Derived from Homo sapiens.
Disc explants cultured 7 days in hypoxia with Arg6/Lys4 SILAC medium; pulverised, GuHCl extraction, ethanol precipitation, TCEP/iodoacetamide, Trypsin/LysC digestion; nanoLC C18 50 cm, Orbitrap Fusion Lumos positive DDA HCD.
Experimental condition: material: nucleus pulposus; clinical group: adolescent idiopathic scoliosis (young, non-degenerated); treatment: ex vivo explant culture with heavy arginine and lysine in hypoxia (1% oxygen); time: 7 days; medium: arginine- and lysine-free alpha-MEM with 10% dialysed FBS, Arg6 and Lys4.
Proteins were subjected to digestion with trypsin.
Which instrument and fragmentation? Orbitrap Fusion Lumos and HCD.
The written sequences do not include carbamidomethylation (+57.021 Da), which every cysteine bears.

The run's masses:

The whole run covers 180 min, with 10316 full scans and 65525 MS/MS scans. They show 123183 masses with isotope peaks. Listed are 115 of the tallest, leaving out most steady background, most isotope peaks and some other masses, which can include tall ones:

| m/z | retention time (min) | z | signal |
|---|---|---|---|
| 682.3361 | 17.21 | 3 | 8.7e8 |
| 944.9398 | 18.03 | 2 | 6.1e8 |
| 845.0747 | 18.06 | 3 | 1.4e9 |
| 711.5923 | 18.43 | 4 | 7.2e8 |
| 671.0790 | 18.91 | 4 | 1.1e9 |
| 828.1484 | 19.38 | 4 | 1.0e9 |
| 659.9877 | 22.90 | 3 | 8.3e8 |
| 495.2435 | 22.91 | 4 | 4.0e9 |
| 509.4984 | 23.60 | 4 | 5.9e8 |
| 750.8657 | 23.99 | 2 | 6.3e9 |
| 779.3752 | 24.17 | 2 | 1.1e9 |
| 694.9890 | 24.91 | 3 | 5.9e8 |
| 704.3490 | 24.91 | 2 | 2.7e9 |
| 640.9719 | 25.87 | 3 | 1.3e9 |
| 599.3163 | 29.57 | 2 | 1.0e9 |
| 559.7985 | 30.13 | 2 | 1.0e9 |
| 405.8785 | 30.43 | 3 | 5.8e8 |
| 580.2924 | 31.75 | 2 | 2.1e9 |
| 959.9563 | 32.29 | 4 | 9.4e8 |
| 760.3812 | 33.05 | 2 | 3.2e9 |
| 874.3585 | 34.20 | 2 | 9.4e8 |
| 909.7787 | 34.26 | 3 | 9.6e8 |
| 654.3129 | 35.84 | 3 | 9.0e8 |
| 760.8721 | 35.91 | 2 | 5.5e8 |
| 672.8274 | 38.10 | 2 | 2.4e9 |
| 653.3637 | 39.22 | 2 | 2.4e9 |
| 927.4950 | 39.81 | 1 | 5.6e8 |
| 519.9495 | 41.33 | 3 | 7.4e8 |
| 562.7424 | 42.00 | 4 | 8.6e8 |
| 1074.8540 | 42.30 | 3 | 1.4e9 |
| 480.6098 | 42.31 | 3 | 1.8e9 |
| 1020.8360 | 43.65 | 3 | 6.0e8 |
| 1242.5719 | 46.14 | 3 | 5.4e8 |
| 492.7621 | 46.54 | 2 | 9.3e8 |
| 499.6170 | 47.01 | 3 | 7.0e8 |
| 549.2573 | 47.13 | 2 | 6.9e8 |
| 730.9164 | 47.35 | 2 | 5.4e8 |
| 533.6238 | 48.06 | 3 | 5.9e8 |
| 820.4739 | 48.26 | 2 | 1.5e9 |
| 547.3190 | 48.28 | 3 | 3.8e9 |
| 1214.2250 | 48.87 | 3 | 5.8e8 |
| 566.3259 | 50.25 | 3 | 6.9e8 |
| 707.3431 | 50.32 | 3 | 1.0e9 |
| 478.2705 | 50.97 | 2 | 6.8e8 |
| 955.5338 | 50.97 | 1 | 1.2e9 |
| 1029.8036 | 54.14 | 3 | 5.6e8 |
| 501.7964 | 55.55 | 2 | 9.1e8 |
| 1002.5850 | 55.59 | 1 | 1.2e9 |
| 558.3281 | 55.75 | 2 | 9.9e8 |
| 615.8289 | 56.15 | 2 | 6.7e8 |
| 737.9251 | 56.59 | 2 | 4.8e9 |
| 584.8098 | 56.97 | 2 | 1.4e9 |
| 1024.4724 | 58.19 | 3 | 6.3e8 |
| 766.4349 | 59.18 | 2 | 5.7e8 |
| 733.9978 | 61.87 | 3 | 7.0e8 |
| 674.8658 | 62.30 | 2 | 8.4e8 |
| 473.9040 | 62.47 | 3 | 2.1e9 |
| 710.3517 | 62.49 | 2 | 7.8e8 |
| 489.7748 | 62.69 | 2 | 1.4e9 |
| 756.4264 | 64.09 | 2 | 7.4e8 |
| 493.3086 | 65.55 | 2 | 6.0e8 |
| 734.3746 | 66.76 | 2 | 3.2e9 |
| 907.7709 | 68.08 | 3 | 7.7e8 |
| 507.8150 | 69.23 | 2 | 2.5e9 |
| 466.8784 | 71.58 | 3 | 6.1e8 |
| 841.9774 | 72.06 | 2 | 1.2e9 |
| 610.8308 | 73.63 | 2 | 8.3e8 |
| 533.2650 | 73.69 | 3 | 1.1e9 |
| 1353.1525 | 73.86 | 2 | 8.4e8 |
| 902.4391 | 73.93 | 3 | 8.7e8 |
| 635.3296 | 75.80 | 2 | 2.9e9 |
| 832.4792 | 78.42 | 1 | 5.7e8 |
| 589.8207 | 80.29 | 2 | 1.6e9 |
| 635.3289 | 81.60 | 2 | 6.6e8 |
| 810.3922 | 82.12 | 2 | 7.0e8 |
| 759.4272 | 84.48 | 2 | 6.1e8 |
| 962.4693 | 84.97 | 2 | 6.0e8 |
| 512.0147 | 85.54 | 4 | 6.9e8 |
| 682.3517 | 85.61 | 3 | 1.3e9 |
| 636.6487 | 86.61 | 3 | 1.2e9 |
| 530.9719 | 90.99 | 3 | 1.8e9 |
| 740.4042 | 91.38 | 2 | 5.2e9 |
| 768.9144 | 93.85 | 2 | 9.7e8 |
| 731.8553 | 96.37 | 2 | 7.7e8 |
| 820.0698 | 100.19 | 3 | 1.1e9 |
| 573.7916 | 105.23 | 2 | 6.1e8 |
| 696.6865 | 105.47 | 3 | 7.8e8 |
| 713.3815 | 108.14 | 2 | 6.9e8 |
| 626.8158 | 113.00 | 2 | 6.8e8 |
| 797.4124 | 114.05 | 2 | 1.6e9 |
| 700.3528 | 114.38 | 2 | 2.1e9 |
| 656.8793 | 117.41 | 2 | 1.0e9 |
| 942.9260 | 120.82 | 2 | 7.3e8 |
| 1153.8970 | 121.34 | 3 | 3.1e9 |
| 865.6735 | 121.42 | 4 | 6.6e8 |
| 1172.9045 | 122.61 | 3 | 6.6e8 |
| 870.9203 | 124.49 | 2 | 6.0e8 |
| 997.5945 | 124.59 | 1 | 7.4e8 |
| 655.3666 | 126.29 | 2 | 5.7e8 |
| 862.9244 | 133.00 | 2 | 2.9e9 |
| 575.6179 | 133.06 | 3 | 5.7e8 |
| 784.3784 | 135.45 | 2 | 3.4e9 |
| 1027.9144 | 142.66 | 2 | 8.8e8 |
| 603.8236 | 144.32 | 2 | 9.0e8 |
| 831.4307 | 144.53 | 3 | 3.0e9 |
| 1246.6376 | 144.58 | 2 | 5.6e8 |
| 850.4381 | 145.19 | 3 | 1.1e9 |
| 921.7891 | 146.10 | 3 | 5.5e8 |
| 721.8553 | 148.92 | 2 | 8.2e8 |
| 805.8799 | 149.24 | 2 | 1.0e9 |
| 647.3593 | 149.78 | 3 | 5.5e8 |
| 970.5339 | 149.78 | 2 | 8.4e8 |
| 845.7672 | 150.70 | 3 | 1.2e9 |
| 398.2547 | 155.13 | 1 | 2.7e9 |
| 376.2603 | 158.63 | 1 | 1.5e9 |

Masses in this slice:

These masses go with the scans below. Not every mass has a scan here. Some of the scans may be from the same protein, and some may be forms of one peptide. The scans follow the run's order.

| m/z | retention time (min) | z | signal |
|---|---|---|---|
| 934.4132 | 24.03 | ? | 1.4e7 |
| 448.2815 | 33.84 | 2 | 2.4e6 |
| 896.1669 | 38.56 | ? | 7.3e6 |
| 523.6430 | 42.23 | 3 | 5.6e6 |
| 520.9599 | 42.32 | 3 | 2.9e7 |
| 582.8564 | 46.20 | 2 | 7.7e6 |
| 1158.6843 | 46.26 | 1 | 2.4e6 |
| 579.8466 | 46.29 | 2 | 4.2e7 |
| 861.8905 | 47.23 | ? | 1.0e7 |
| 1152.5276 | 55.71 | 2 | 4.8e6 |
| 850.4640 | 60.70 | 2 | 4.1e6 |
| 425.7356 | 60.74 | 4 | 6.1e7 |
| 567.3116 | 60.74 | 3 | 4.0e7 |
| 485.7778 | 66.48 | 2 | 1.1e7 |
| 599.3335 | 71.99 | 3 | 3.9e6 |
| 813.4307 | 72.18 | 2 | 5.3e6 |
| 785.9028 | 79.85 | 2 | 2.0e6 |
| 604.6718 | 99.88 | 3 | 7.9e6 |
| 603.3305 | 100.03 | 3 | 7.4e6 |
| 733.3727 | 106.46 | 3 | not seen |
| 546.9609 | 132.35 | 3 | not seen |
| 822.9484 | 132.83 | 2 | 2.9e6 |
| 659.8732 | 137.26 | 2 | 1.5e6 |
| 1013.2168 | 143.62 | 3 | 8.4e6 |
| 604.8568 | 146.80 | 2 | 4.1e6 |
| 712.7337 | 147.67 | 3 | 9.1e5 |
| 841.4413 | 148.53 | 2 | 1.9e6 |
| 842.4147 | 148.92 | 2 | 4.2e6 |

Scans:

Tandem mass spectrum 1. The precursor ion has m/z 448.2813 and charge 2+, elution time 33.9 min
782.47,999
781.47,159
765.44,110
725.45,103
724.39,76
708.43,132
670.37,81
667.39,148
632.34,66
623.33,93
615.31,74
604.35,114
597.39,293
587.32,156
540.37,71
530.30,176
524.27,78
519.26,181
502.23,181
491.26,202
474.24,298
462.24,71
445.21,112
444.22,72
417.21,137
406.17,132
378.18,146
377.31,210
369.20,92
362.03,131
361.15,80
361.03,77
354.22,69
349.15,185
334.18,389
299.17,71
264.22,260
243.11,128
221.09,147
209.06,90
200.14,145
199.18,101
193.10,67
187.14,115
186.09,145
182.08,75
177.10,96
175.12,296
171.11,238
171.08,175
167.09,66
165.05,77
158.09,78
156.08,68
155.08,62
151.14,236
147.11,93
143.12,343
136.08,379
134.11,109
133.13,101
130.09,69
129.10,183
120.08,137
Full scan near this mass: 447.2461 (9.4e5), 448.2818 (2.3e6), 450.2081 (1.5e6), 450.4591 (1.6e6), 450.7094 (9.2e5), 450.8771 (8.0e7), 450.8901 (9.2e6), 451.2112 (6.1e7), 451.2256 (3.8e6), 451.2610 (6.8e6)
Top candidate: IGQGYLIK[Label:2H(4)]
How sure: 99%
Ion assignments:
| m/z | ion |
|---|---|
| 151.14 | y1 |
| 264.22 | y2 |
| 377.31 | y3 |
| 540.37 | y4 |
| 597.39 | y5 |
| 725.45 | y6 |
| 782.47 | y7 |
| 171.11 | b2 |
| 299.17 | b3 |
| 519.26 | b5 |
| 632.34 | b6 |
| 133.13 | y1-H2O |
| 134.11 | y1-NH3 |
| 708.43 | y6-NH3 |
| 765.44 | y7-NH3 |
| 502.23 | b5-NH3 |
| 615.31 | b6-NH3 |
| 143.12 | a2 |
| 491.26 | a5 |
| 604.35 | a6 |
| 158.09 | int. GQ-CO |
| 186.09 | int. GQ |
| 193.10 | int. GY-CO |
| 221.09 | int. GY |
| 243.11 | int. GQG |
| 334.18 | int. GYL |
| 349.15 | int. QGY |
| 406.17 | int. GQGY |
| 462.24 | int. QGYL |
| 136.08 | Imm-Y |

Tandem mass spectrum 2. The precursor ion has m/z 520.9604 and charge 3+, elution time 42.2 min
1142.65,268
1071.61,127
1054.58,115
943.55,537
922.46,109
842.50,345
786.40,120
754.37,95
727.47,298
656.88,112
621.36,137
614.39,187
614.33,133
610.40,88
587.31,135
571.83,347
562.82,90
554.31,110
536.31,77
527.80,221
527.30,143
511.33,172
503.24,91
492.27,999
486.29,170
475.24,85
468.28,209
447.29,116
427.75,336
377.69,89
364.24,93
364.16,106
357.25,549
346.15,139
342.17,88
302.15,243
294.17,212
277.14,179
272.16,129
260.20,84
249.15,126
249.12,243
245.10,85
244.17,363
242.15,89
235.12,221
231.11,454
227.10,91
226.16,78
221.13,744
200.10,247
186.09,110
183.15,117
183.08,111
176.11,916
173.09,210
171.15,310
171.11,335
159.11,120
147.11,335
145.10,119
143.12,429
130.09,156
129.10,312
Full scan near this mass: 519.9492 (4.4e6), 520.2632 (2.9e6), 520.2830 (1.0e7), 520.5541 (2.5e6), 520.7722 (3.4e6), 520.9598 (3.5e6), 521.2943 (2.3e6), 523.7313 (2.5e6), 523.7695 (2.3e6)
Top candidate: FTAVAQTDLKEPLK
How sure: 99%
Ion assignments:
| m/z | ion |
|---|---|
| 147.11 | y1 |
| 260.20 | y2 |
| 357.25 | y3 |
| 486.29 | y4 |
| 614.39 | y5 |
| 727.47 | y6 |
| 364.24 | y6(2+) |
| 842.50 | y7 |
| 943.55 | y8 |
| 1071.61 | y9 |
| 536.31 | y9(2+) |
| 1142.65 | y10 |
| 571.83 | y10(2+) |
| 621.36 | y11(2+) |
| 656.88 | y12(2+) |
| 249.12 | b2 |
| 129.10 | y1-H2O |
| 130.09 | y1-NH3 |
| 468.28 | y4-H2O |
| 1054.58 | y9-NH3 |
| 527.30 | y9-H2O(2+) |
| 527.80 | y9-NH3(2+) |
| 562.82 | y10-H2O(2+) |
| 231.11 | b2-H2O |
| 302.15 | b3-H2O |
| 221.13 | a2 |
| 143.12 | int. AV-CO |
| 145.10 | int. TA-CO |
| 171.11 | int. AV |
| 173.09 | int. TA |
| 200.10 | int. AQ |
| 227.10 | int. EP |
| 242.15 | int. AVA |
| 272.16 | int. TAV |

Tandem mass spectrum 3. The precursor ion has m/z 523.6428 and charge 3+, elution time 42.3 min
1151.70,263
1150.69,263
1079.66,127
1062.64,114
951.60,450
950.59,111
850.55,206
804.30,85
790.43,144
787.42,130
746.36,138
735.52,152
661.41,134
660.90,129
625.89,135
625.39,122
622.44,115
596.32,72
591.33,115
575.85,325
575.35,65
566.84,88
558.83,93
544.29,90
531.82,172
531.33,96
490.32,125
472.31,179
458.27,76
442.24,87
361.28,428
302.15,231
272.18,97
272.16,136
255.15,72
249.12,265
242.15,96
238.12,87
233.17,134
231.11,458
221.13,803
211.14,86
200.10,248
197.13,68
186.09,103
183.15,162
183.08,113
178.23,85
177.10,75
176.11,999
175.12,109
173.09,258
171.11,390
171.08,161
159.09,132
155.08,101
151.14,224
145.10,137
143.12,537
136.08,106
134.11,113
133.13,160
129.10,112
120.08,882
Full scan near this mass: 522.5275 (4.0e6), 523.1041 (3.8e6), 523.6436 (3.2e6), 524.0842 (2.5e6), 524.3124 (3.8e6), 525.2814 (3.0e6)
Against scan 2, the neutral mass is about 8.05 Da heavier. Recurring here: scan 2's b2. Moved by the same mass: scan 2's y5 to 622.44, y6 to 735.52, y7 to 850.55, y8 to 951.60, y9 to 1079.66.
Top candidate: FTAVAQTDLK[Label:2H(4)]EPLK[Label:2H(4)]
How sure: 99%
Ion assignments:
| m/z | ion |
|---|---|
| 151.14 | y1 |
| 361.28 | y3 |
| 490.32 | y4 |
| 622.44 | y5 |
| 735.52 | y6 |
| 850.55 | y7 |
| 951.60 | y8 |
| 1079.66 | y9 |
| 1150.69 | y10 |
| 575.85 | y10(2+) |
| 625.39 | y11(2+) |
| 660.90 | y12(2+) |
| 249.12 | b2 |
| 133.13 | y1-H2O |
| 134.11 | y1-NH3 |
| 472.31 | y4-H2O |
| 1062.64 | y9-NH3 |
| 531.33 | y9-H2O(2+) |
| 531.82 | y9-NH3(2+) |
| 566.84 | y10-H2O(2+) |
| 231.11 | b2-H2O |
| 302.15 | b3-H2O |
| 596.32 | b11-NH3(2+) |
| 221.13 | a2 |
| 143.12 | int. AV-CO |
| 145.10 | int. TA-CO |
| 155.08 | int. TA-H2O |
| 171.11 | int. AV |
| 173.09 | int. TA |
| 183.15 | int. PL-CO |
| 200.10 | int. AQ |
| 211.14 | int. PL |
| 242.15 | int. AVA |
| 272.16 | int. TAV |
| 120.08 | Imm-F |
| 625.89 | y11(2+) M+1 |
| 661.41 | y12(2+) M+1 |
| 1151.70 | y10 M+1 |

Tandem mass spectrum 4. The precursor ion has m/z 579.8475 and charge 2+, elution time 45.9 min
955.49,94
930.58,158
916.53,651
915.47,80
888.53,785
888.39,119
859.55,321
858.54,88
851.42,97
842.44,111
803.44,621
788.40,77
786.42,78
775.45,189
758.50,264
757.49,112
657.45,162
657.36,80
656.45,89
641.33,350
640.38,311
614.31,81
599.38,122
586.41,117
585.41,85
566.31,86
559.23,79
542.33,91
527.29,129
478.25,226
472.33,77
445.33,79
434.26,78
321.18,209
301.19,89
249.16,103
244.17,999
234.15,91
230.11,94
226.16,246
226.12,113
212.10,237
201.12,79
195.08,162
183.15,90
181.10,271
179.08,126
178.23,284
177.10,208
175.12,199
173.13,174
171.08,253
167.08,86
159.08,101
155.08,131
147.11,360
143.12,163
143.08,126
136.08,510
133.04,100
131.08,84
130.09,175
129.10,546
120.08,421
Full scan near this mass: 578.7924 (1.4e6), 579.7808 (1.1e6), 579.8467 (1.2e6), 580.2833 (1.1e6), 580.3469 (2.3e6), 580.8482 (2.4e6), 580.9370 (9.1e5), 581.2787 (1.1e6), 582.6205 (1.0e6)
Top candidate: ASAATTAILIAR
How sure: 90%
Ion assignments:
| m/z | ion |
|---|---|
| 175.12 | y1 |
| 472.33 | y4 |
| 585.41 | y5 |
| 656.45 | y6 |
| 757.49 | y7 |
| 858.54 | y8 |
| 159.08 | b2 |
| 230.11 | b3 |
| 212.10 | b3-H2O |
| 131.08 | a2 |

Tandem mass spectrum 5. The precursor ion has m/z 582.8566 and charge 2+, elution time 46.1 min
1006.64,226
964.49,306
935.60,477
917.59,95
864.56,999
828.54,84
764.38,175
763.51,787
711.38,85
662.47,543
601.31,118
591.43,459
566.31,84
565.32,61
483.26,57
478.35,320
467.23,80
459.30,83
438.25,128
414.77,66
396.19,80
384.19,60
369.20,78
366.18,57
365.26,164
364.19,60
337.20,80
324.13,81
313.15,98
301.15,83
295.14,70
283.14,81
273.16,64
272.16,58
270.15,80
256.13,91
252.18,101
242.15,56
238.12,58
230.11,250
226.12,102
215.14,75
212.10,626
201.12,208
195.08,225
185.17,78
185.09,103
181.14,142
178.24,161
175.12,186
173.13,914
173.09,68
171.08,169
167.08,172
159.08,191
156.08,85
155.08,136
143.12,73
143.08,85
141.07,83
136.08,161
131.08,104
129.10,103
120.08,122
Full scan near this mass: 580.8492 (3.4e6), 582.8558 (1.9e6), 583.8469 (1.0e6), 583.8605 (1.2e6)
Compared with scan 4, the neutral mass is about 6.02 Da heavier. Recurring here: that scan's b2 and b3. Shifted by that mass: that scan's y1 to 181.14, y4 to 478.35, y5 to 591.43, y6 to 662.47, y7 to 763.51.
Top candidate: ASAATTAILIAR[Label:13C(6)]
How sure: 99%
Ion assignments:
| m/z | ion |
|---|---|
| 181.14 | y1 |
| 252.18 | y2 |
| 365.26 | y3 |
| 478.35 | y4 |
| 591.43 | y5 |
| 662.47 | y6 |
| 763.51 | y7 |
| 864.56 | y8 |
| 935.60 | y9 |
| 1006.64 | y10 |
| 159.08 | b2 |
| 230.11 | b3 |
| 301.15 | b4 |
| 917.59 | y9-H2O |
| 459.30 | y9-H2O(2+) |
| 141.07 | b2-H2O |
| 212.10 | b3-H2O |
| 283.14 | b4-H2O |
| 384.19 | b5-H2O |
| 131.08 | a2 |
| 273.16 | a4 |
| 143.08 | int. AA |
| 155.08 | int. AT-H2O |
| 173.09 | int. AT |

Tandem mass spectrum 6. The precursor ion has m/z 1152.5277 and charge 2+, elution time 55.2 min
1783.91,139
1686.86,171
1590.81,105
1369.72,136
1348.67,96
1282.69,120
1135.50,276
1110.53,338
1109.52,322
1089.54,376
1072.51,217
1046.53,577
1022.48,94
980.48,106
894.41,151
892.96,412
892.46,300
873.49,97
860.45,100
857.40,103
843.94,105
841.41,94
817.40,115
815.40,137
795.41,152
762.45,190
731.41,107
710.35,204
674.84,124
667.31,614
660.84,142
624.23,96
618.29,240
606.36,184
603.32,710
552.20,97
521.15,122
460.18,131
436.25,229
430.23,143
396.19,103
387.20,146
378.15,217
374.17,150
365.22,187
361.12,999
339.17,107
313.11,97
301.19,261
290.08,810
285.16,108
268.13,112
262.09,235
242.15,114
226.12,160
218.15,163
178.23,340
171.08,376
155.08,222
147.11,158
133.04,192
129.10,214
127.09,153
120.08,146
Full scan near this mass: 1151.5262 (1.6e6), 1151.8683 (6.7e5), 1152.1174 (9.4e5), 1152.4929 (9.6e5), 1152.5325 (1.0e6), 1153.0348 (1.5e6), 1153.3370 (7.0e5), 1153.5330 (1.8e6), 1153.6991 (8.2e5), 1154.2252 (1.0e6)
Top candidate: CEACPPGYSGPTHQGVGLAFAK
How sure: 99%
Ion assignments:
| m/z | ion |
|---|---|
| 147.11 | y1 |
| 218.15 | y2 |
| 365.22 | y3 |
| 436.25 | y4 |
| 606.36 | y6 |
| 762.45 | y8 |
| 1282.69 | y13 |
| 1369.72 | y14 |
| 795.41 | y16(2+) |
| 1686.86 | y17 |
| 843.94 | y17(2+) |
| 1783.91 | y18 |
| 892.46 | y18(2+) |
| 1072.51 | y21(2+) |
| 290.08 | b2 |
| 361.12 | b3 |
| 521.15 | b4 |
| 129.10 | y1-H2O |
| 873.49 | y9-NH3 |
| 133.04 | a1 |
| 262.09 | a2 |
| 242.15 | int. GLA |
| 285.16 | int. QGV |
| 120.08 | Imm-F |
| 892.96 | y18(2+) M+1 |

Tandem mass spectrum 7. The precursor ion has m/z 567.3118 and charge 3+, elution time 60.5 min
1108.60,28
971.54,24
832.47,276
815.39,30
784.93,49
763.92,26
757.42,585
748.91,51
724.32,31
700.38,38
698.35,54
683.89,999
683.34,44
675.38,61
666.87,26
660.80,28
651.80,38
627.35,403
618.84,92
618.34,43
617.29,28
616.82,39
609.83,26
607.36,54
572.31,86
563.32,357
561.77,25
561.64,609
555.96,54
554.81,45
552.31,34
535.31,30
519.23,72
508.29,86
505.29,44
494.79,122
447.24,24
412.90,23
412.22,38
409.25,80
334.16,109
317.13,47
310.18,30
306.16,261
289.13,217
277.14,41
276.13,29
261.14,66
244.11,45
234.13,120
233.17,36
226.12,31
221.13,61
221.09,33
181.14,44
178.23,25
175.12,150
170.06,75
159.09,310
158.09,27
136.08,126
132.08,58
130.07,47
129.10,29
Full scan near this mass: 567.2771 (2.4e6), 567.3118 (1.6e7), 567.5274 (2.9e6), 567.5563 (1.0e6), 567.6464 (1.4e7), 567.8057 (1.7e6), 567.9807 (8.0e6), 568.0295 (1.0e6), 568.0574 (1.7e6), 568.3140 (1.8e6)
Top candidate: WFLQHRPQVGYIR
How sure: 99%
Ion assignments:
| m/z | ion |
|---|---|
| 175.12 | y1 |
| 508.29 | y4 |
| 607.36 | y5 |
| 832.47 | y7 |
| 494.79 | y8(2+) |
| 563.32 | y9(2+) |
| 627.35 | y10(2+) |
| 683.89 | y11(2+) |
| 757.42 | y12(2+) |
| 505.29 | y12(3+) |
| 334.16 | b2 |
| 447.24 | b3 |
| 158.09 | y1-NH3 |
| 971.54 | y8-NH3 |
| 1108.60 | y9-NH3 |
| 554.81 | y9-NH3(2+) |
| 618.84 | y10-NH3(2+) |
| 675.38 | y11-NH3(2+) |
| 748.91 | y12-NH3(2+) |
| 616.82 | b10-NH3(2+) |
| 698.35 | b11-NH3(2+) |
| 306.16 | a2 |
| 561.64 | precursor-NH3(3+) |
| 221.09 | int. GY |
| 226.12 | int. PQ |
| 535.31 | int. LQHR |
| 136.08 | Imm-Y |
| 159.09 | Imm-W |

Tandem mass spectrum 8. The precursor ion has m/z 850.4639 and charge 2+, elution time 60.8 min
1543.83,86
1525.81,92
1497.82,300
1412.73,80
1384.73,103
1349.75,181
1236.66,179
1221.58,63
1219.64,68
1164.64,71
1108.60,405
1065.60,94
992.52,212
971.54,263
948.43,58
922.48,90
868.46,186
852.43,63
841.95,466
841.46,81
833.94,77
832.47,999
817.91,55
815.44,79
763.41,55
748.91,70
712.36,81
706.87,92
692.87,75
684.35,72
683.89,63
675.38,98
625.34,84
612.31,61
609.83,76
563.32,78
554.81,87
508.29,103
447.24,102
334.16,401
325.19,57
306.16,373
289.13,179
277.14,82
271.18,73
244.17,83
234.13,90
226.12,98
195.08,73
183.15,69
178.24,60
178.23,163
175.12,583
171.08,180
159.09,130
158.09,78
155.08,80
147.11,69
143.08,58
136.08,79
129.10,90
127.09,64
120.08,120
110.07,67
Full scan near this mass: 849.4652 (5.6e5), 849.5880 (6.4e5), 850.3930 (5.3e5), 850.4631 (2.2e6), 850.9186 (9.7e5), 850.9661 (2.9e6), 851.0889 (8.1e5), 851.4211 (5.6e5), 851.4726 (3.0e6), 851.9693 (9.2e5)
The same neutral mass as scan 7, at another charge and at about the same time. Recurring here: that scan's b2, b3, y1, y4, y7, y9(2+) and y11(2+).
Top candidate: WFLQHRPQVGYIR
How sure: 99%
Ion assignments:
| m/z | ion |
|---|---|
| 175.12 | y1 |
| 508.29 | y4 |
| 832.47 | y7 |
| 563.32 | y9(2+) |
| 683.89 | y11(2+) |
| 334.16 | b2 |
| 447.24 | b3 |
| 712.36 | b5 |
| 868.46 | b6 |
| 625.34 | b10(2+) |
| 1412.73 | b11 |
| 706.87 | b11(2+) |
| 1525.81 | b12 |
| 763.41 | b12(2+) |
| 158.09 | y1-NH3 |
| 271.18 | y2-NH3 |
| 815.44 | y7-NH3 |
| 971.54 | y8-NH3 |
| 1108.60 | y9-NH3 |
| 554.81 | y9-NH3(2+) |
| 1236.66 | y10-NH3 |
| 1349.75 | y11-NH3 |
| 675.38 | y11-NH3(2+) |
| 748.91 | y12-NH3(2+) |
| 306.16 | a2 |
| 1384.73 | a11 |
| 1497.82 | a12 |
| 841.46 | precursor-H2O(2+) |
| 841.95 | precursor-NH3(2+) |
| 226.12 | int. PQ |
| 325.19 | int. PQV |
| 110.07 | Imm-H |
| 120.08 | Imm-F |
| 136.08 | Imm-Y |
| 159.09 | Imm-W |

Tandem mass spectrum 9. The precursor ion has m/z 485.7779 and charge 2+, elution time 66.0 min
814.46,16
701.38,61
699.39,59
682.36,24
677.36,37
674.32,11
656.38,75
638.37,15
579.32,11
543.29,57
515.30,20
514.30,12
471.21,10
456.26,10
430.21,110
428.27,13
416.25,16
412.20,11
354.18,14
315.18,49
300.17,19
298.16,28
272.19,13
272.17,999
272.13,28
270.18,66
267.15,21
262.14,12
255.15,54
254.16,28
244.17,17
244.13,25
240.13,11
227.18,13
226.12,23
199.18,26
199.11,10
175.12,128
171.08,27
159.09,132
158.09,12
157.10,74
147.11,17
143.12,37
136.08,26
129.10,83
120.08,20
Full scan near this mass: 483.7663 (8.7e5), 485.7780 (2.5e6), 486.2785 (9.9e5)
Top candidate: [Carbamyl]-LLWKDPR
How sure: 90%
Ion assignments:
| m/z | ion |
|---|---|
| 175.12 | y1 |
| 272.17 | y2 |
| 515.30 | y4 |
| 701.38 | y5 |
| 814.46 | y6 |
| 157.10 | b1 |
| 270.18 | b2 |
| 456.26 | b3 |
| 699.39 | b5 |
| 158.09 | y1-NH3 |
| 254.16 | y2-H2O |
| 255.15 | y2-NH3 |
| 682.36 | b5-NH3 |
| 129.10 | a1 |
| 428.27 | a3 |
| 244.13 | int. KD |
| 300.17 | int. LW |
| 315.18 | int. WK |
| 430.21 | int. WKD |
| 543.29 | int. LWKD |
| 159.09 | Imm-W |

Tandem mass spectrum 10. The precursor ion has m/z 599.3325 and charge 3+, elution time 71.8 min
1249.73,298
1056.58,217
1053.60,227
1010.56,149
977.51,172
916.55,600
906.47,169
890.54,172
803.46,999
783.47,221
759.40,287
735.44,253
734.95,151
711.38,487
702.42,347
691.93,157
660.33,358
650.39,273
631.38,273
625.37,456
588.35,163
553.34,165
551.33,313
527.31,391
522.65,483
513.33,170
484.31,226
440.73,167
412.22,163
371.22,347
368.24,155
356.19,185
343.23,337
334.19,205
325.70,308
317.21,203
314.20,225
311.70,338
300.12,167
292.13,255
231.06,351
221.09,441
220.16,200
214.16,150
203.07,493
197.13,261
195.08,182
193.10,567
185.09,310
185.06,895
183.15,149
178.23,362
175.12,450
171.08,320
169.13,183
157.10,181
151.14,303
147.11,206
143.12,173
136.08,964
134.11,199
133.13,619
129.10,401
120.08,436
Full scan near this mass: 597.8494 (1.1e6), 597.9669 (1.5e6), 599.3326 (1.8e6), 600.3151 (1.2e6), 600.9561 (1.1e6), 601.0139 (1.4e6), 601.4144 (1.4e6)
Top candidate: DDPSK[Label:2H(4)]PVHLTAFLGYK[Label:2H(4)]
How sure: 99%
Ion assignments:
| m/z | ion |
|---|---|
| 151.14 | y1 |
| 314.20 | y2 |
| 371.22 | y3 |
| 484.31 | y4 |
| 631.38 | y5 |
| 702.42 | y6 |
| 803.46 | y7 |
| 916.55 | y8 |
| 1053.60 | y9 |
| 527.31 | y9(2+) |
| 1249.73 | y11 |
| 625.37 | y11(2+) |
| 734.95 | y13(2+) |
| 783.47 | y14(2+) |
| 522.65 | y14(3+) |
| 231.06 | b2 |
| 440.73 | b8(2+) |
| 133.13 | y1-H2O |
| 134.11 | y1-NH3 |
| 203.07 | a2 |
| 300.12 | a3 |
| 317.21 | int. PSK[Label:2H(4)] |
| 334.19 | int. PVH |
| 513.33 | int. PSK[Label:2H(4)]PV |
| 650.39 | int. PSK[Label:2H(4)]PVH |
| 120.08 | Imm-F |
| 136.08 | Imm-Y |
| 735.44 | y13(2+) M+1 |

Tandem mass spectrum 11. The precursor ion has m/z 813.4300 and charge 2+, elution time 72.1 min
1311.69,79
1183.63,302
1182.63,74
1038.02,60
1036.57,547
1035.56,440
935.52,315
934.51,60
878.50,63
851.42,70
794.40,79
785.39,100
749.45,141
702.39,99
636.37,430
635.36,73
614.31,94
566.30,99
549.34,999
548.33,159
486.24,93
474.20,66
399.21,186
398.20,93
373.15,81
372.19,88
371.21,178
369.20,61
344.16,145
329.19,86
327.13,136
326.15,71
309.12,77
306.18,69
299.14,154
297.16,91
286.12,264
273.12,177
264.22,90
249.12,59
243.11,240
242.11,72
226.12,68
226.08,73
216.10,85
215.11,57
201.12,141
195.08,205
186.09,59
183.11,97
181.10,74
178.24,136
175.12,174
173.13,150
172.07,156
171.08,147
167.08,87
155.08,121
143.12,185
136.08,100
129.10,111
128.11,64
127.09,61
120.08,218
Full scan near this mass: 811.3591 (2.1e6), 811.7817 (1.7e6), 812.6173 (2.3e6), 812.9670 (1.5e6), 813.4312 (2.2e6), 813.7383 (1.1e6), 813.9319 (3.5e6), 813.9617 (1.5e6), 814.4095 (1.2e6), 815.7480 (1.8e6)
Top candidate: VTNGAFTGEISPGMIK[Label:2H(4)]
How sure: 99%
Ion assignments:
| m/z | ion |
|---|---|
| 264.22 | y2 |
| 549.34 | y5 |
| 636.37 | y6 |
| 749.45 | y7 |
| 878.50 | y8 |
| 935.52 | y9 |
| 1036.57 | y10 |
| 1183.63 | y11 |
| 1311.69 | y13 |
| 201.12 | b2 |
| 372.19 | b4 |
| 183.11 | b2-H2O |
| 297.16 | b3-H2O |
| 173.13 | a2 |
| 242.11 | int. SPG |
| 243.11 | int. NGA |
| 273.12 | int. TNG |
| 286.12 | int. PGM |
| 344.16 | int. TNGA |
| 373.15 | int. SPGM |
| 399.21 | int. PGMI |
| 120.08 | Imm-F |

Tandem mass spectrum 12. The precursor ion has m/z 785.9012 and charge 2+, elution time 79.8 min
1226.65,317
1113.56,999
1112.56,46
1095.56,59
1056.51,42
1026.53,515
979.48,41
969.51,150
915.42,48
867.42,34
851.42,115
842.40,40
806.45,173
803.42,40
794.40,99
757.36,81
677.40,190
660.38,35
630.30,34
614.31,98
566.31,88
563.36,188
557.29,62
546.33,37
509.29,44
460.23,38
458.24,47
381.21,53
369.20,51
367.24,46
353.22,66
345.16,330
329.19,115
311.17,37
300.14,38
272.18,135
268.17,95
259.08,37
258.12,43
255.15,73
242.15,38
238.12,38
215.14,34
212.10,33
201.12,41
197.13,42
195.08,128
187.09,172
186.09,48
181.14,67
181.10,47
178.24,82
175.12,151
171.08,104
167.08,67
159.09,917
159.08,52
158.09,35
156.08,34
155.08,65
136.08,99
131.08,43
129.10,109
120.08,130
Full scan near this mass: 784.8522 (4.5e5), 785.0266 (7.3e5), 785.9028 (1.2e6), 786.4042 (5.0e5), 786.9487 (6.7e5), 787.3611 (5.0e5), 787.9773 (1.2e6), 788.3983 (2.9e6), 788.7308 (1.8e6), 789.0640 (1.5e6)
Top candidate: SAWLSGYENPVVSR[Label:13C(6)]
How sure: 99%
Ion assignments:
| m/z | ion |
|---|---|
| 181.14 | y1 |
| 268.17 | y2 |
| 367.24 | y3 |
| 563.36 | y5 |
| 677.40 | y6 |
| 806.45 | y7 |
| 969.51 | y8 |
| 1026.53 | y9 |
| 1113.56 | y10 |
| 557.29 | y10(2+) |
| 1226.65 | y11 |
| 159.08 | b2 |
| 345.16 | b3 |
| 458.24 | b4 |
| 546.33 | y5-NH3 |
| 660.38 | y6-NH3 |
| 1095.56 | y10-H2O |
| 131.08 | a2 |
| 197.13 | int. PV |
| 201.12 | int. LS |
| 212.10 | int. NP |
| 258.12 | int. AW |
| 311.17 | int. NPV |
| 136.08 | Imm-Y |
| 159.09 | Imm-W |

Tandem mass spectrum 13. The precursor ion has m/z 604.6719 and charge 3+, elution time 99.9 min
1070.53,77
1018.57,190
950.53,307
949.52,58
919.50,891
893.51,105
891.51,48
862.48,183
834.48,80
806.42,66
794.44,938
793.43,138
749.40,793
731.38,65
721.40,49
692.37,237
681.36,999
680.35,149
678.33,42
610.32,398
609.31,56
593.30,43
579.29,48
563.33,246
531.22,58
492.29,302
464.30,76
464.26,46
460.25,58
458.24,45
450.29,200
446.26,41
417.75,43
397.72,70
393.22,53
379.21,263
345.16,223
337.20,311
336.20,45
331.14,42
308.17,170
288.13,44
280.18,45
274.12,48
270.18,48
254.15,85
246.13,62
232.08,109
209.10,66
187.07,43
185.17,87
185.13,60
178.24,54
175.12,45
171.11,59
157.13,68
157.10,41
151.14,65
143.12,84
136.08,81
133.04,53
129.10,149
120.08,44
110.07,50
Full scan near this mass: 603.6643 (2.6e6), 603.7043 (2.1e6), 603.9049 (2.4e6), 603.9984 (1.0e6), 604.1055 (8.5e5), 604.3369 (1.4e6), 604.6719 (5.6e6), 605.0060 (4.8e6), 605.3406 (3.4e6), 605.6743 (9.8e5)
Top candidate: VAHALAEGLGVIACIGEK[Label:2H(4)]
How sure: 99%
Ion assignments:
| m/z | ion |
|---|---|
| 151.14 | y1 |
| 280.18 | y2 |
| 337.20 | y3 |
| 450.29 | y4 |
| 610.32 | y5 |
| 681.36 | y6 |
| 794.44 | y7 |
| 397.72 | y7(2+) |
| 893.51 | y8 |
| 950.53 | y9 |
| 171.11 | b2 |
| 308.17 | b3 |
| 379.21 | b4 |
| 492.29 | b5 |
| 563.33 | b6 |
| 692.37 | b7 |
| 749.40 | b8 |
| 862.48 | b9 |
| 919.50 | b10 |
| 460.25 | b10(2+) |
| 1018.57 | b11 |
| 731.38 | b8-H2O |
| 143.12 | a2 |
| 464.30 | a5 |
| 721.40 | a8 |
| 834.48 | a9 |
| 891.51 | a10 |
| 129.10 | int. GV-CO |
| 157.10 | int. GV |
| 157.13 | int. AL-CO |
| 185.13 | int. AL |
| 187.07 | int. EG |
| 209.10 | int. AH |
| 232.08 | int. AC |
| 246.13 | int. CI-CO |
| 270.18 | int. LGV |
| 274.12 | int. CI |
| 331.14 | int. CIG |
| 345.16 | int. IAC |
| 393.22 | int. AHAL |
| 458.24 | int. IACI |
| 110.07 | Imm-H |
| 133.04 | Imm-C(cam) |

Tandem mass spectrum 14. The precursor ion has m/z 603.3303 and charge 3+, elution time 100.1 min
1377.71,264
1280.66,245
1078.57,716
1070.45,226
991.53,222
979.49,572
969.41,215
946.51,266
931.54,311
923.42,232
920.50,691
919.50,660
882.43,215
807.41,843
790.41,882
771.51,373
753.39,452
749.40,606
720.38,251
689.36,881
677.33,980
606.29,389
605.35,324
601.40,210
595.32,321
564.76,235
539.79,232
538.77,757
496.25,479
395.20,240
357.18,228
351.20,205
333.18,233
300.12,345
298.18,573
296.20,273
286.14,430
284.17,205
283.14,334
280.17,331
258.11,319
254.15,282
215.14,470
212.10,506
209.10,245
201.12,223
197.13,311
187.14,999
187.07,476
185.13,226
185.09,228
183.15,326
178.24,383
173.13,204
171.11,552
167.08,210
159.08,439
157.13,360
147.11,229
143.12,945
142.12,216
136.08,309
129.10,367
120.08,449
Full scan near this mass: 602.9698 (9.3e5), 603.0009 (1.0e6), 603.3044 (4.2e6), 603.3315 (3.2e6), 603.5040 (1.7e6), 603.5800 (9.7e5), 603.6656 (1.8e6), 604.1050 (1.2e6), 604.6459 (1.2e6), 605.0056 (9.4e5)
Against scan 13, this peptide measures about 4.02 Da lighter. Shared peaks include scan 13's b2, b8 and b10. Moved by the same mass: that scan's y1 to 147.11, y3 to 333.18, y5 to 606.29, y6 to 677.33, y7 to 790.41.
Top candidate: VAHALAEGLGVIACIGEK
How sure: 99%
Ion assignments:
| m/z | ion |
|---|---|
| 147.11 | y1 |
| 333.18 | y3 |
| 606.29 | y5 |
| 677.33 | y6 |
| 790.41 | y7 |
| 946.51 | y9 |
| 171.11 | b2 |
| 749.40 | b8 |
| 919.50 | b10 |
| 129.10 | y1-H2O |
| 143.12 | a2 |
| 258.11 | int. AEG |
| 357.18 | int. EGLG |
| 920.50 | b10 M+1 |

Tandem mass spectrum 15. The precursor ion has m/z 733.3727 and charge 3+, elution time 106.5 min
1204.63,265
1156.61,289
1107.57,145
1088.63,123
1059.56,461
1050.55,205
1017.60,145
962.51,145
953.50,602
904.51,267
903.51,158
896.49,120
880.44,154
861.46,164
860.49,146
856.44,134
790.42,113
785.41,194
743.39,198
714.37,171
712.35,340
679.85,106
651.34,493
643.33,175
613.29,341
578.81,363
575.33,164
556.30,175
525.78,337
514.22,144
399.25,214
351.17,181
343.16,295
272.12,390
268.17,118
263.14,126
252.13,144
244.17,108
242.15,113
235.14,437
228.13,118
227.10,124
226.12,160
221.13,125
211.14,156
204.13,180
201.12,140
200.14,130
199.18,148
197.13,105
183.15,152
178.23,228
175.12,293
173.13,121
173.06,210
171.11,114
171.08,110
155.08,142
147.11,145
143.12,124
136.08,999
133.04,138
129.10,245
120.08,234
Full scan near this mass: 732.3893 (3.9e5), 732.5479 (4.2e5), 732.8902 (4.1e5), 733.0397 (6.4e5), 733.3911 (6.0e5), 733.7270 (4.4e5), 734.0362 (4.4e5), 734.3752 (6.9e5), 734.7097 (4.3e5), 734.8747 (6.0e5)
Top candidate: VPADTEVVCAPPTAYIDFAR[Label:13C(6)]
How sure: 99%
Ion assignments:
| m/z | ion |
|---|---|
| 399.25 | y3 |
| 790.42 | y6 |
| 861.46 | y7 |
| 962.51 | y8 |
| 1059.56 | y9 |
| 1156.61 | y10 |
| 578.81 | y10(2+) |
| 197.13 | b2 |
| 268.17 | b3 |
| 613.29 | b6 |
| 712.35 | b7 |
| 514.22 | int. PADTE |
| 120.08 | Imm-F |
| 133.04 | Imm-C(cam) |
| 136.08 | Imm-Y |

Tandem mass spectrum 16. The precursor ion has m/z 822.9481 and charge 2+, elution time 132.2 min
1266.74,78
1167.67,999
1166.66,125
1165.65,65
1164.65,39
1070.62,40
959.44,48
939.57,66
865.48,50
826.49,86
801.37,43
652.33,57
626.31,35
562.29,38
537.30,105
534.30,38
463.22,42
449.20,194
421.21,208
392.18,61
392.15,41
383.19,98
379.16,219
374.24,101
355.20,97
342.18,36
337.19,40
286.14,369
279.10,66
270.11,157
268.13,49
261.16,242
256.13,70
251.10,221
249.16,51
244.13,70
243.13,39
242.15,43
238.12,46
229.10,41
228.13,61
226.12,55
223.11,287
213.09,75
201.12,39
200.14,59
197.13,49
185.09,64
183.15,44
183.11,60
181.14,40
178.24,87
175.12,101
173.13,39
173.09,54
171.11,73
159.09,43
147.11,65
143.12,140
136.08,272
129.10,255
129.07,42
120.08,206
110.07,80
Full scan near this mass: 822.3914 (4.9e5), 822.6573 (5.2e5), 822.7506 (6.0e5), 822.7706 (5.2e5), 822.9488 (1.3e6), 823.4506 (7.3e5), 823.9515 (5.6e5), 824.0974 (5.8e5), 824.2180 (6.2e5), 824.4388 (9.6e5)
Top candidate: SYQVPMLAQLSVFR[Label:13C(6)]
How sure: 99%
Ion assignments:
| m/z | ion |
|---|---|
| 181.14 | y1 |
| 826.49 | y7 |
| 939.57 | y8 |
| 1070.62 | y9 |
| 1167.67 | y10 |
| 1266.74 | y11 |
| 251.10 | b2 |
| 379.16 | b3 |
| 223.11 | a2 |
| 342.18 | int. PML |
| 120.08 | Imm-F |
| 136.08 | Imm-Y |

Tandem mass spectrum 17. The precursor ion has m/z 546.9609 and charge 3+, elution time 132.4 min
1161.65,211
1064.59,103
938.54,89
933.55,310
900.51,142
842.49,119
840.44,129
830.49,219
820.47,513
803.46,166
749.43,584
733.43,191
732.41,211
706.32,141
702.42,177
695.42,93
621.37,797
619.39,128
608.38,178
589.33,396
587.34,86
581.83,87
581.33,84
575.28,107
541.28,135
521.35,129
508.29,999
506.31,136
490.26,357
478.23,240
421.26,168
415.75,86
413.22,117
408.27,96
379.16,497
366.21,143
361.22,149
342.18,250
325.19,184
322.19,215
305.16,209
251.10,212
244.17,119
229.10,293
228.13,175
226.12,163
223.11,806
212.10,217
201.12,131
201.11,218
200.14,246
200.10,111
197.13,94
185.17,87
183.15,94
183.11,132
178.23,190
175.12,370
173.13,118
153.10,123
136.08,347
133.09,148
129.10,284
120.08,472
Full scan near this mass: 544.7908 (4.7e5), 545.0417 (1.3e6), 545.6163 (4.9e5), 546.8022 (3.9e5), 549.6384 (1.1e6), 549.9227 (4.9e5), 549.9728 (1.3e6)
Compared with scan 16, the neutral mass is about 6.02 Da lighter. Recurring here: scan 16's b2 and b3. Shifted by that mass: scan 16's y1 to 175.12, y7 to 820.47, y8 to 933.55, y9 to 1064.59, y10 to 1161.65.
Top candidate: SYQVPMLAQLSVFR
How sure: 99%
Ion assignments:
| m/z | ion |
|---|---|
| 175.12 | y1 |
| 322.19 | y2 |
| 421.26 | y3 |
| 508.29 | y4 |
| 621.37 | y5 |
| 749.43 | y6 |
| 820.47 | y7 |
| 933.55 | y8 |
| 1064.59 | y9 |
| 1161.65 | y10 |
| 581.33 | y10(2+) |
| 251.10 | b2 |
| 379.16 | b3 |
| 478.23 | b4 |
| 575.28 | b5 |
| 706.32 | b6 |
| 305.16 | y2-NH3 |
| 732.41 | y6-NH3 |
| 366.21 | y6-H2O(2+) |
| 223.11 | a2 |
| 541.28 | precursor-NH3(3+) |
| 173.13 | int. LS-CO |
| 183.11 | int. LS-H2O |
| 197.13 | int. VP |
| 200.10 | int. AQ |
| 200.14 | int. QV-CO |
| 201.11 | int. PM-CO |
| 201.12 | int. LS |
| 228.13 | int. QV |
| 229.10 | int. PM |
| 325.19 | int. QVP |
| 342.18 | int. PML |
| 413.22 | int. PMLA |
| 120.08 | Imm-F |
| 136.08 | Imm-Y |
| 581.83 | y10(2+) M+1 |

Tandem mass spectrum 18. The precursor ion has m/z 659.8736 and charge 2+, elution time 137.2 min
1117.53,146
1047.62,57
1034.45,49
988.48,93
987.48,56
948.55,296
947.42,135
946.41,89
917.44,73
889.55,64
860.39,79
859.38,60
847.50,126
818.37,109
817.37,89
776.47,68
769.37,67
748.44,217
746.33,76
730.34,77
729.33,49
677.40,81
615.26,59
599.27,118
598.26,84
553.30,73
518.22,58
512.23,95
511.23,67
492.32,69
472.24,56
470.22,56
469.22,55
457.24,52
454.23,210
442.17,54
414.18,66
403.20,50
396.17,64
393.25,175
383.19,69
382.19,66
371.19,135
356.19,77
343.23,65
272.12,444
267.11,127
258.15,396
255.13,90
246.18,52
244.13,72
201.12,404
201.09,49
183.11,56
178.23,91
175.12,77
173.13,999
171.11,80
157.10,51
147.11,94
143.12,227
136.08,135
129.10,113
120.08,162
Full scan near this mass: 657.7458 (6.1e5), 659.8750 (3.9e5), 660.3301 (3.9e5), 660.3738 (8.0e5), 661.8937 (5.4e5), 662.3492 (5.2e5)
Top candidate: [Carbamyl]-DIVTVANAVFVK
How sure: 80%
Ion assignments:
| m/z | ion |
|---|---|
| 147.11 | y1 |
| 246.18 | y2 |
| 393.25 | y3 |
| 492.32 | y4 |
| 677.40 | y6 |
| 748.44 | y7 |
| 847.50 | y8 |
| 948.55 | y9 |
| 1047.62 | y10 |
| 272.12 | b2 |
| 371.19 | b3 |
| 472.24 | b4 |
| 129.10 | y1-H2O |
| 454.23 | b4-H2O |
| 553.30 | b5-H2O |
| 244.13 | a2 |
| 356.19 | int. VANA |
| 120.08 | Imm-F |

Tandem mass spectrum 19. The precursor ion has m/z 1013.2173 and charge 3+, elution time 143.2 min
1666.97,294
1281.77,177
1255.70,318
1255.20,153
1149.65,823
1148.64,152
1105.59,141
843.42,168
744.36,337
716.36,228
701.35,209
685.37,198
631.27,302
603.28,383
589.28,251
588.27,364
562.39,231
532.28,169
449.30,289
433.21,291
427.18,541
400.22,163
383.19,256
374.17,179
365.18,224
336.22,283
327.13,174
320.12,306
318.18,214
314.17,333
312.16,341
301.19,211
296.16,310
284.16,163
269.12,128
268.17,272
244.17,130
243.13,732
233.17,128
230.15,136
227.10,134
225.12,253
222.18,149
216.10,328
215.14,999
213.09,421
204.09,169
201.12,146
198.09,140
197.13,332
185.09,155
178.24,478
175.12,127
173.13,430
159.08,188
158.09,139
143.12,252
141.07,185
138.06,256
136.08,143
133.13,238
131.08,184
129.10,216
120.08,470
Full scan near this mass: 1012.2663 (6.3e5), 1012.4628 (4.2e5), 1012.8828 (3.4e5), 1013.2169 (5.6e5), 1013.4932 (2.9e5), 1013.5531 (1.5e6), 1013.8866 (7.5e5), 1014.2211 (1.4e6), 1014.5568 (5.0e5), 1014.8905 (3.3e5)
Top candidate: ELASQPDVDGFLVGGASLK[Label:2H(4)]PEFVDIINAK[Label:2H(4)]
How sure: 90%
Ion assignments:
| m/z | ion |
|---|---|
| 222.18 | y2 |
| 336.22 | y3 |
| 449.30 | y4 |
| 562.39 | y5 |
| 1149.65 | y10 |
| 1281.77 | y11 |
| 1666.97 | y16 |
| 1255.20 | y24(2+) |
| 243.13 | b2 |
| 314.17 | b3 |
| 133.13 | y1-H2O |
| 225.12 | b2-H2O |
| 296.16 | b3-H2O |
| 383.19 | b4-H2O |
| 215.14 | a2 |
| 198.09 | int. GAS-H2O |
| 216.10 | int. GAS |
| 312.16 | int. PDV |
| 318.18 | int. GFL |
| 320.12 | int. DGF |
| 374.17 | int. PEF |
| 400.22 | int. LASQ |
| 427.18 | int. PDVD |
| 433.21 | int. DGFL |
| 588.27 | int. PEFVD |
| 631.27 | int. PDVDGF |
| 701.35 | int. PEFVDI |
| 120.08 | Imm-F |
| 1255.70 | y24(2+) M+1 |

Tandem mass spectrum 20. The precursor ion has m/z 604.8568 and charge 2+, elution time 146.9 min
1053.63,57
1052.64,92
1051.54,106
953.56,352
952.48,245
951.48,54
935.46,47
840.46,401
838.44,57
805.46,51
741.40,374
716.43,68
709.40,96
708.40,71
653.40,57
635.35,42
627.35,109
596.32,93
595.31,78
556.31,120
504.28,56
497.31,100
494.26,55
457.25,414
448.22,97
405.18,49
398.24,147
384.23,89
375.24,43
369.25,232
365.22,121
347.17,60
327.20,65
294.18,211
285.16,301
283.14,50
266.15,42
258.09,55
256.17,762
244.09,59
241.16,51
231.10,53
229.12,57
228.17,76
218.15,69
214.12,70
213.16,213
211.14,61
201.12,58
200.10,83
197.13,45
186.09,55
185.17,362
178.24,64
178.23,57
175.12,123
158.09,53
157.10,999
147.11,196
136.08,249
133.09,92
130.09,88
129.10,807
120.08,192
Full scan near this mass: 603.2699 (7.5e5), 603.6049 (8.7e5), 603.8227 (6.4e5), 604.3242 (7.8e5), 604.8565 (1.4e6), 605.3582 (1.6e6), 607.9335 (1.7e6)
Top candidate: [Carbamyl]-LVLVNAVYFK
How sure: 90%
Ion assignments:
| m/z | ion |
|---|---|
| 147.11 | y1 |
| 294.18 | y2 |
| 457.25 | y3 |
| 556.31 | y4 |
| 627.35 | y5 |
| 741.40 | y6 |
| 840.46 | y7 |
| 953.56 | y8 |
| 157.10 | b1 |
| 256.17 | b2 |
| 369.25 | b3 |
| 653.40 | b6 |
| 130.09 | y1-NH3 |
| 129.10 | a1 |
| 228.17 | a2 |
| 158.09 | int. NA-CO |
| 185.17 | int. VL-CO |
| 186.09 | int. NA |
| 213.16 | int. VL |
| 214.12 | int. VN |
| 285.16 | int. VNA |
| 327.20 | int. LVN |
| 384.23 | int. VNAV |
| 398.24 | int. LVNA |
| 448.22 | int. NAVY |
| 120.08 | Imm-F |
| 136.08 | Imm-Y |

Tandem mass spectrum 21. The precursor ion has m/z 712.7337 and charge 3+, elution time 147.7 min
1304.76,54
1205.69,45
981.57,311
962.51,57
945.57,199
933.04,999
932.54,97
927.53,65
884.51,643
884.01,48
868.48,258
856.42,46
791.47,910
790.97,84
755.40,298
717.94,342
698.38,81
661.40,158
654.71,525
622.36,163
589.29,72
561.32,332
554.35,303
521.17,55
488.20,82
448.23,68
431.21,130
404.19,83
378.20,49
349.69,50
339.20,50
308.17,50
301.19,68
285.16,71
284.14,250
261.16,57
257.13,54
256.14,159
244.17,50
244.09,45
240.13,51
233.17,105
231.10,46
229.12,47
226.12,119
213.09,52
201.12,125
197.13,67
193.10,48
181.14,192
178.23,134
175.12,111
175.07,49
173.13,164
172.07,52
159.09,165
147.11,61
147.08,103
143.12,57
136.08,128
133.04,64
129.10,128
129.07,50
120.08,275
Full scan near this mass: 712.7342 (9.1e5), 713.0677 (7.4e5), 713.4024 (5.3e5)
Top candidate: SSPPWFIVDR[Label:13C(6)]PFLFFIR[Label:13C(6)]
How sure: 99%
Ion assignments:
| m/z | ion |
|---|---|
| 181.14 | y1 |
| 945.57 | y7 |
| 554.35 | y8(2+) |
| 661.40 | y10(2+) |
| 717.94 | y11(2+) |
| 791.47 | y12(2+) |
| 884.51 | y13(2+) |
| 933.04 | y14(2+) |
| 622.36 | y14(3+) |
| 981.57 | y15(2+) |
| 654.71 | y15(3+) |
| 175.07 | b2 |
| 1205.69 | y9-NH3 |
| 1304.76 | y10-NH3 |
| 147.08 | a2 |
| 233.17 | int. FI-CO |
| 256.14 | int. PW-CO |
| 261.16 | int. FI |
| 284.14 | int. PW |
| 431.21 | int. PWF |
| 120.08 | Imm-F |
| 159.09 | Imm-W |

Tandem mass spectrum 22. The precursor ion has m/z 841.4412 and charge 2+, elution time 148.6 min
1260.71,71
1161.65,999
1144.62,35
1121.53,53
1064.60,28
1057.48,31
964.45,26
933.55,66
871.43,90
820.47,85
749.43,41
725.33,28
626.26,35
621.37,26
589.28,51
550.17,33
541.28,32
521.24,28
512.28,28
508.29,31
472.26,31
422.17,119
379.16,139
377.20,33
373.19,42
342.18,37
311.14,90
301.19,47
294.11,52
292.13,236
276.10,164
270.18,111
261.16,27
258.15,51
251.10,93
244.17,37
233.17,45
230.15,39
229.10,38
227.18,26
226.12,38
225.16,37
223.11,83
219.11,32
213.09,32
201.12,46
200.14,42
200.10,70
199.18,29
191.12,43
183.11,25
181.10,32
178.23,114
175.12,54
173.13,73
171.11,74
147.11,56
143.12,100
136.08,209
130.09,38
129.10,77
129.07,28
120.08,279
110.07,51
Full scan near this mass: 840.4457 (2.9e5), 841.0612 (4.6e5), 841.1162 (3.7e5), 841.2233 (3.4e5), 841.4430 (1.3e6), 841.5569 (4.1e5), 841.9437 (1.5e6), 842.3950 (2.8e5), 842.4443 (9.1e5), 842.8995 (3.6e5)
Against scan 17, the neutral mass is about 43.01 Da heavier. Shared peaks include scan 17's y1, y4, y5, y6, y7, y8, y9 and y10. Shifted by that mass: that scan's b2 to 294.11, b3 to 422.17, b4 to 521.24.
Top candidate: [Carbamyl]-SYQVPMLAQLSVFR
How sure: 90%
Ion assignments:
| m/z | ion |
|---|---|
| 175.12 | y1 |
| 508.29 | y4 |
| 621.37 | y5 |
| 749.43 | y6 |
| 820.47 | y7 |
| 933.55 | y8 |
| 1064.60 | y9 |
| 1161.65 | y10 |
| 1260.71 | y11 |
| 294.11 | b2 |
| 422.17 | b3 |
| 521.24 | b4 |
| 1144.62 | y10-NH3 |
| 276.10 | b2-H2O |
| 173.13 | int. LS-CO |
| 183.11 | int. LS-H2O |
| 200.10 | int. AQ |
| 201.12 | int. LS |
| 229.10 | int. PM |
| 292.13 | int. YQ |
| 342.18 | int. PML |
| 541.28 | int. PMLAQ |
| 120.08 | Imm-F |
| 136.08 | Imm-Y |

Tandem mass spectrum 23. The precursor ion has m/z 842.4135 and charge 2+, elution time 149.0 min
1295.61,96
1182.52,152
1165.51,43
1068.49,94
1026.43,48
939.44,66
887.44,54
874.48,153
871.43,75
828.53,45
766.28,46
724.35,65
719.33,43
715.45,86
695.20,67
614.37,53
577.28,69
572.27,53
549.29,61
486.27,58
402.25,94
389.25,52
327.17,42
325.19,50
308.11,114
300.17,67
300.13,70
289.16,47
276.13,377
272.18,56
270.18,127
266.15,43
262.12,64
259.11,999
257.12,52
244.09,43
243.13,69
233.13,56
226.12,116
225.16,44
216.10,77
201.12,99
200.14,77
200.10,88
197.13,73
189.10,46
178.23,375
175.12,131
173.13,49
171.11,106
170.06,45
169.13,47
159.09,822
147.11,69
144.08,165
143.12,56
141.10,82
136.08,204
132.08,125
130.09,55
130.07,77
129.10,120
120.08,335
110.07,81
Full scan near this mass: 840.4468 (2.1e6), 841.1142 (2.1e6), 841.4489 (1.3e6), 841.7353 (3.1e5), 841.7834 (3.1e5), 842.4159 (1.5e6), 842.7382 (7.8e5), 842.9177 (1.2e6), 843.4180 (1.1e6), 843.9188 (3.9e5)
Top candidate: LGVFCFSQENIIWA
How sure: 99%
Ion assignments:
| m/z | ion |
|---|---|
| 276.13 | y2 |
| 171.11 | b2 |
| 270.18 | b3 |
| 577.28 | b5 |
| 724.35 | b6 |
| 939.44 | b8 |
| 1068.49 | b9 |
| 1182.52 | b10 |
| 1295.61 | b11 |
| 1165.51 | b10-NH3 |
| 143.12 | a2 |
| 549.29 | a5 |
| 120.08 | Imm-F |
| 159.09 | Imm-W |

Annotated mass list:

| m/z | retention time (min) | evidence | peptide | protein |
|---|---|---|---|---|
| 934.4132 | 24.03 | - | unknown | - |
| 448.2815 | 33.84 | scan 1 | IGQGYLIK[Label:2H(4)] | RPL3 |
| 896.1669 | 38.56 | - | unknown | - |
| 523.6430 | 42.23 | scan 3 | FTAVAQTDLK[Label:2H(4)]EPLK[Label:2H(4)] | SERPINE2 |
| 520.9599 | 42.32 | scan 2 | FTAVAQTDLKEPLK | SERPINE2 |
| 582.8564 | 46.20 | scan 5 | ASAATTAILIAR[Label:13C(6)] | SERPINE2 |
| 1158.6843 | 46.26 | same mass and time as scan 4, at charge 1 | ASAATTAILIAR | SERPINE2 |
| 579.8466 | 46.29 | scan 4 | ASAATTAILIAR | SERPINE2 |
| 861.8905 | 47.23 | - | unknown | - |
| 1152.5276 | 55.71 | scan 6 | CEACPPGYSGPTHQGVGLAFAK | COMP |
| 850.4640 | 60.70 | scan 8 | WFLQHRPQVGYIR | COMP (or a close relative) |
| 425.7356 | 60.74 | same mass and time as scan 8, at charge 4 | WFLQHRPQVGYIR | COMP (or a close relative) |
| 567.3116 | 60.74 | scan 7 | WFLQHRPQVGYIR | COMP (or a close relative) |
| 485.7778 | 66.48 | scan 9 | [Carbamyl]-LLWKDPR | COMP |
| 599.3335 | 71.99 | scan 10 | DDPSK[Label:2H(4)]PVHLTAFLGYK[Label:2H(4)] | RPL3 |
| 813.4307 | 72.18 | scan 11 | VTNGAFTGEISPGMIK[Label:2H(4)] | TPI1 |
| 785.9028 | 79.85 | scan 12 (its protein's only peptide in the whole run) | SAWLSGYENPVVSR[Label:13C(6)] | P4HA1 (rests on one peptide) |
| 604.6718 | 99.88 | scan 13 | VAHALAEGLGVIACIGEK[Label:2H(4)] | TPI1 |
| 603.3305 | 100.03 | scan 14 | VAHALAEGLGVIACIGEK | TPI1 |
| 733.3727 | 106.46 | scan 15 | VPADTEVVCAPPTAYIDFAR[Label:13C(6)] | TPI1 |
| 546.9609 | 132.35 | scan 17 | SYQVPMLAQLSVFR | SERPINE2 |
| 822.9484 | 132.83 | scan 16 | SYQVPMLAQLSVFR[Label:13C(6)] | SERPINE2 |
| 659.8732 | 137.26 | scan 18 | [Carbamyl]-DIVTVANAVFVK (uncertain) | SERPINE2, if the peptide is right |
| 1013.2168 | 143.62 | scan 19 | ELASQPDVDGFLVGGASLK[Label:2H(4)]PEFVDIINAK[Label:2H(4)] | TPI1 |
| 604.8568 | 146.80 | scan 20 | [Carbamyl]-LVLVNAVYFK | SERPINE2 (or a close relative) |
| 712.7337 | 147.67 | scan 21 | SSPPWFIVDR[Label:13C(6)]PFLFFIR[Label:13C(6)] | SERPINE2 |
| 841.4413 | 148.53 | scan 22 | [Carbamyl]-SYQVPMLAQLSVFR | SERPINE2 |
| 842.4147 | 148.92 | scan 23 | LGVFCFSQENIIWA | COMP |

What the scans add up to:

- Scans 1 and 10: 2 peptides of Large ribosomal subunit protein uL3 (RPL3, P39023). These scans cover residues 35-50 and 287-294 of its 403 residues.
- Scans 2, 3, 4, 5, 16, 17, 20, 21 and 22: 5 peptides of Glia-derived nexin (SERPINE2, P07093). These scans cover residues 181-190, 214-227, 296-309 and 354-382 of its 398 residues. 1 of the peptides could also come from a close relative. Scan 18 may belong here too.
- Scans 6, 7, 8, 9 and 23: 4 peptides of Cartilage oligomeric matrix protein (COMP, P49747). These scans cover residues 151-172, 666-672, 684-696 and 722-735 of its 757 residues. 1 of the peptides could also come from a close relative.
- Scans 11, 13, 14, 15 and 19: 4 peptides of Triosephosphate isomerase (TPI1, P60174). These scans cover residues 34-53, 70-85, 114-131 and 220-248 of its 249 residues.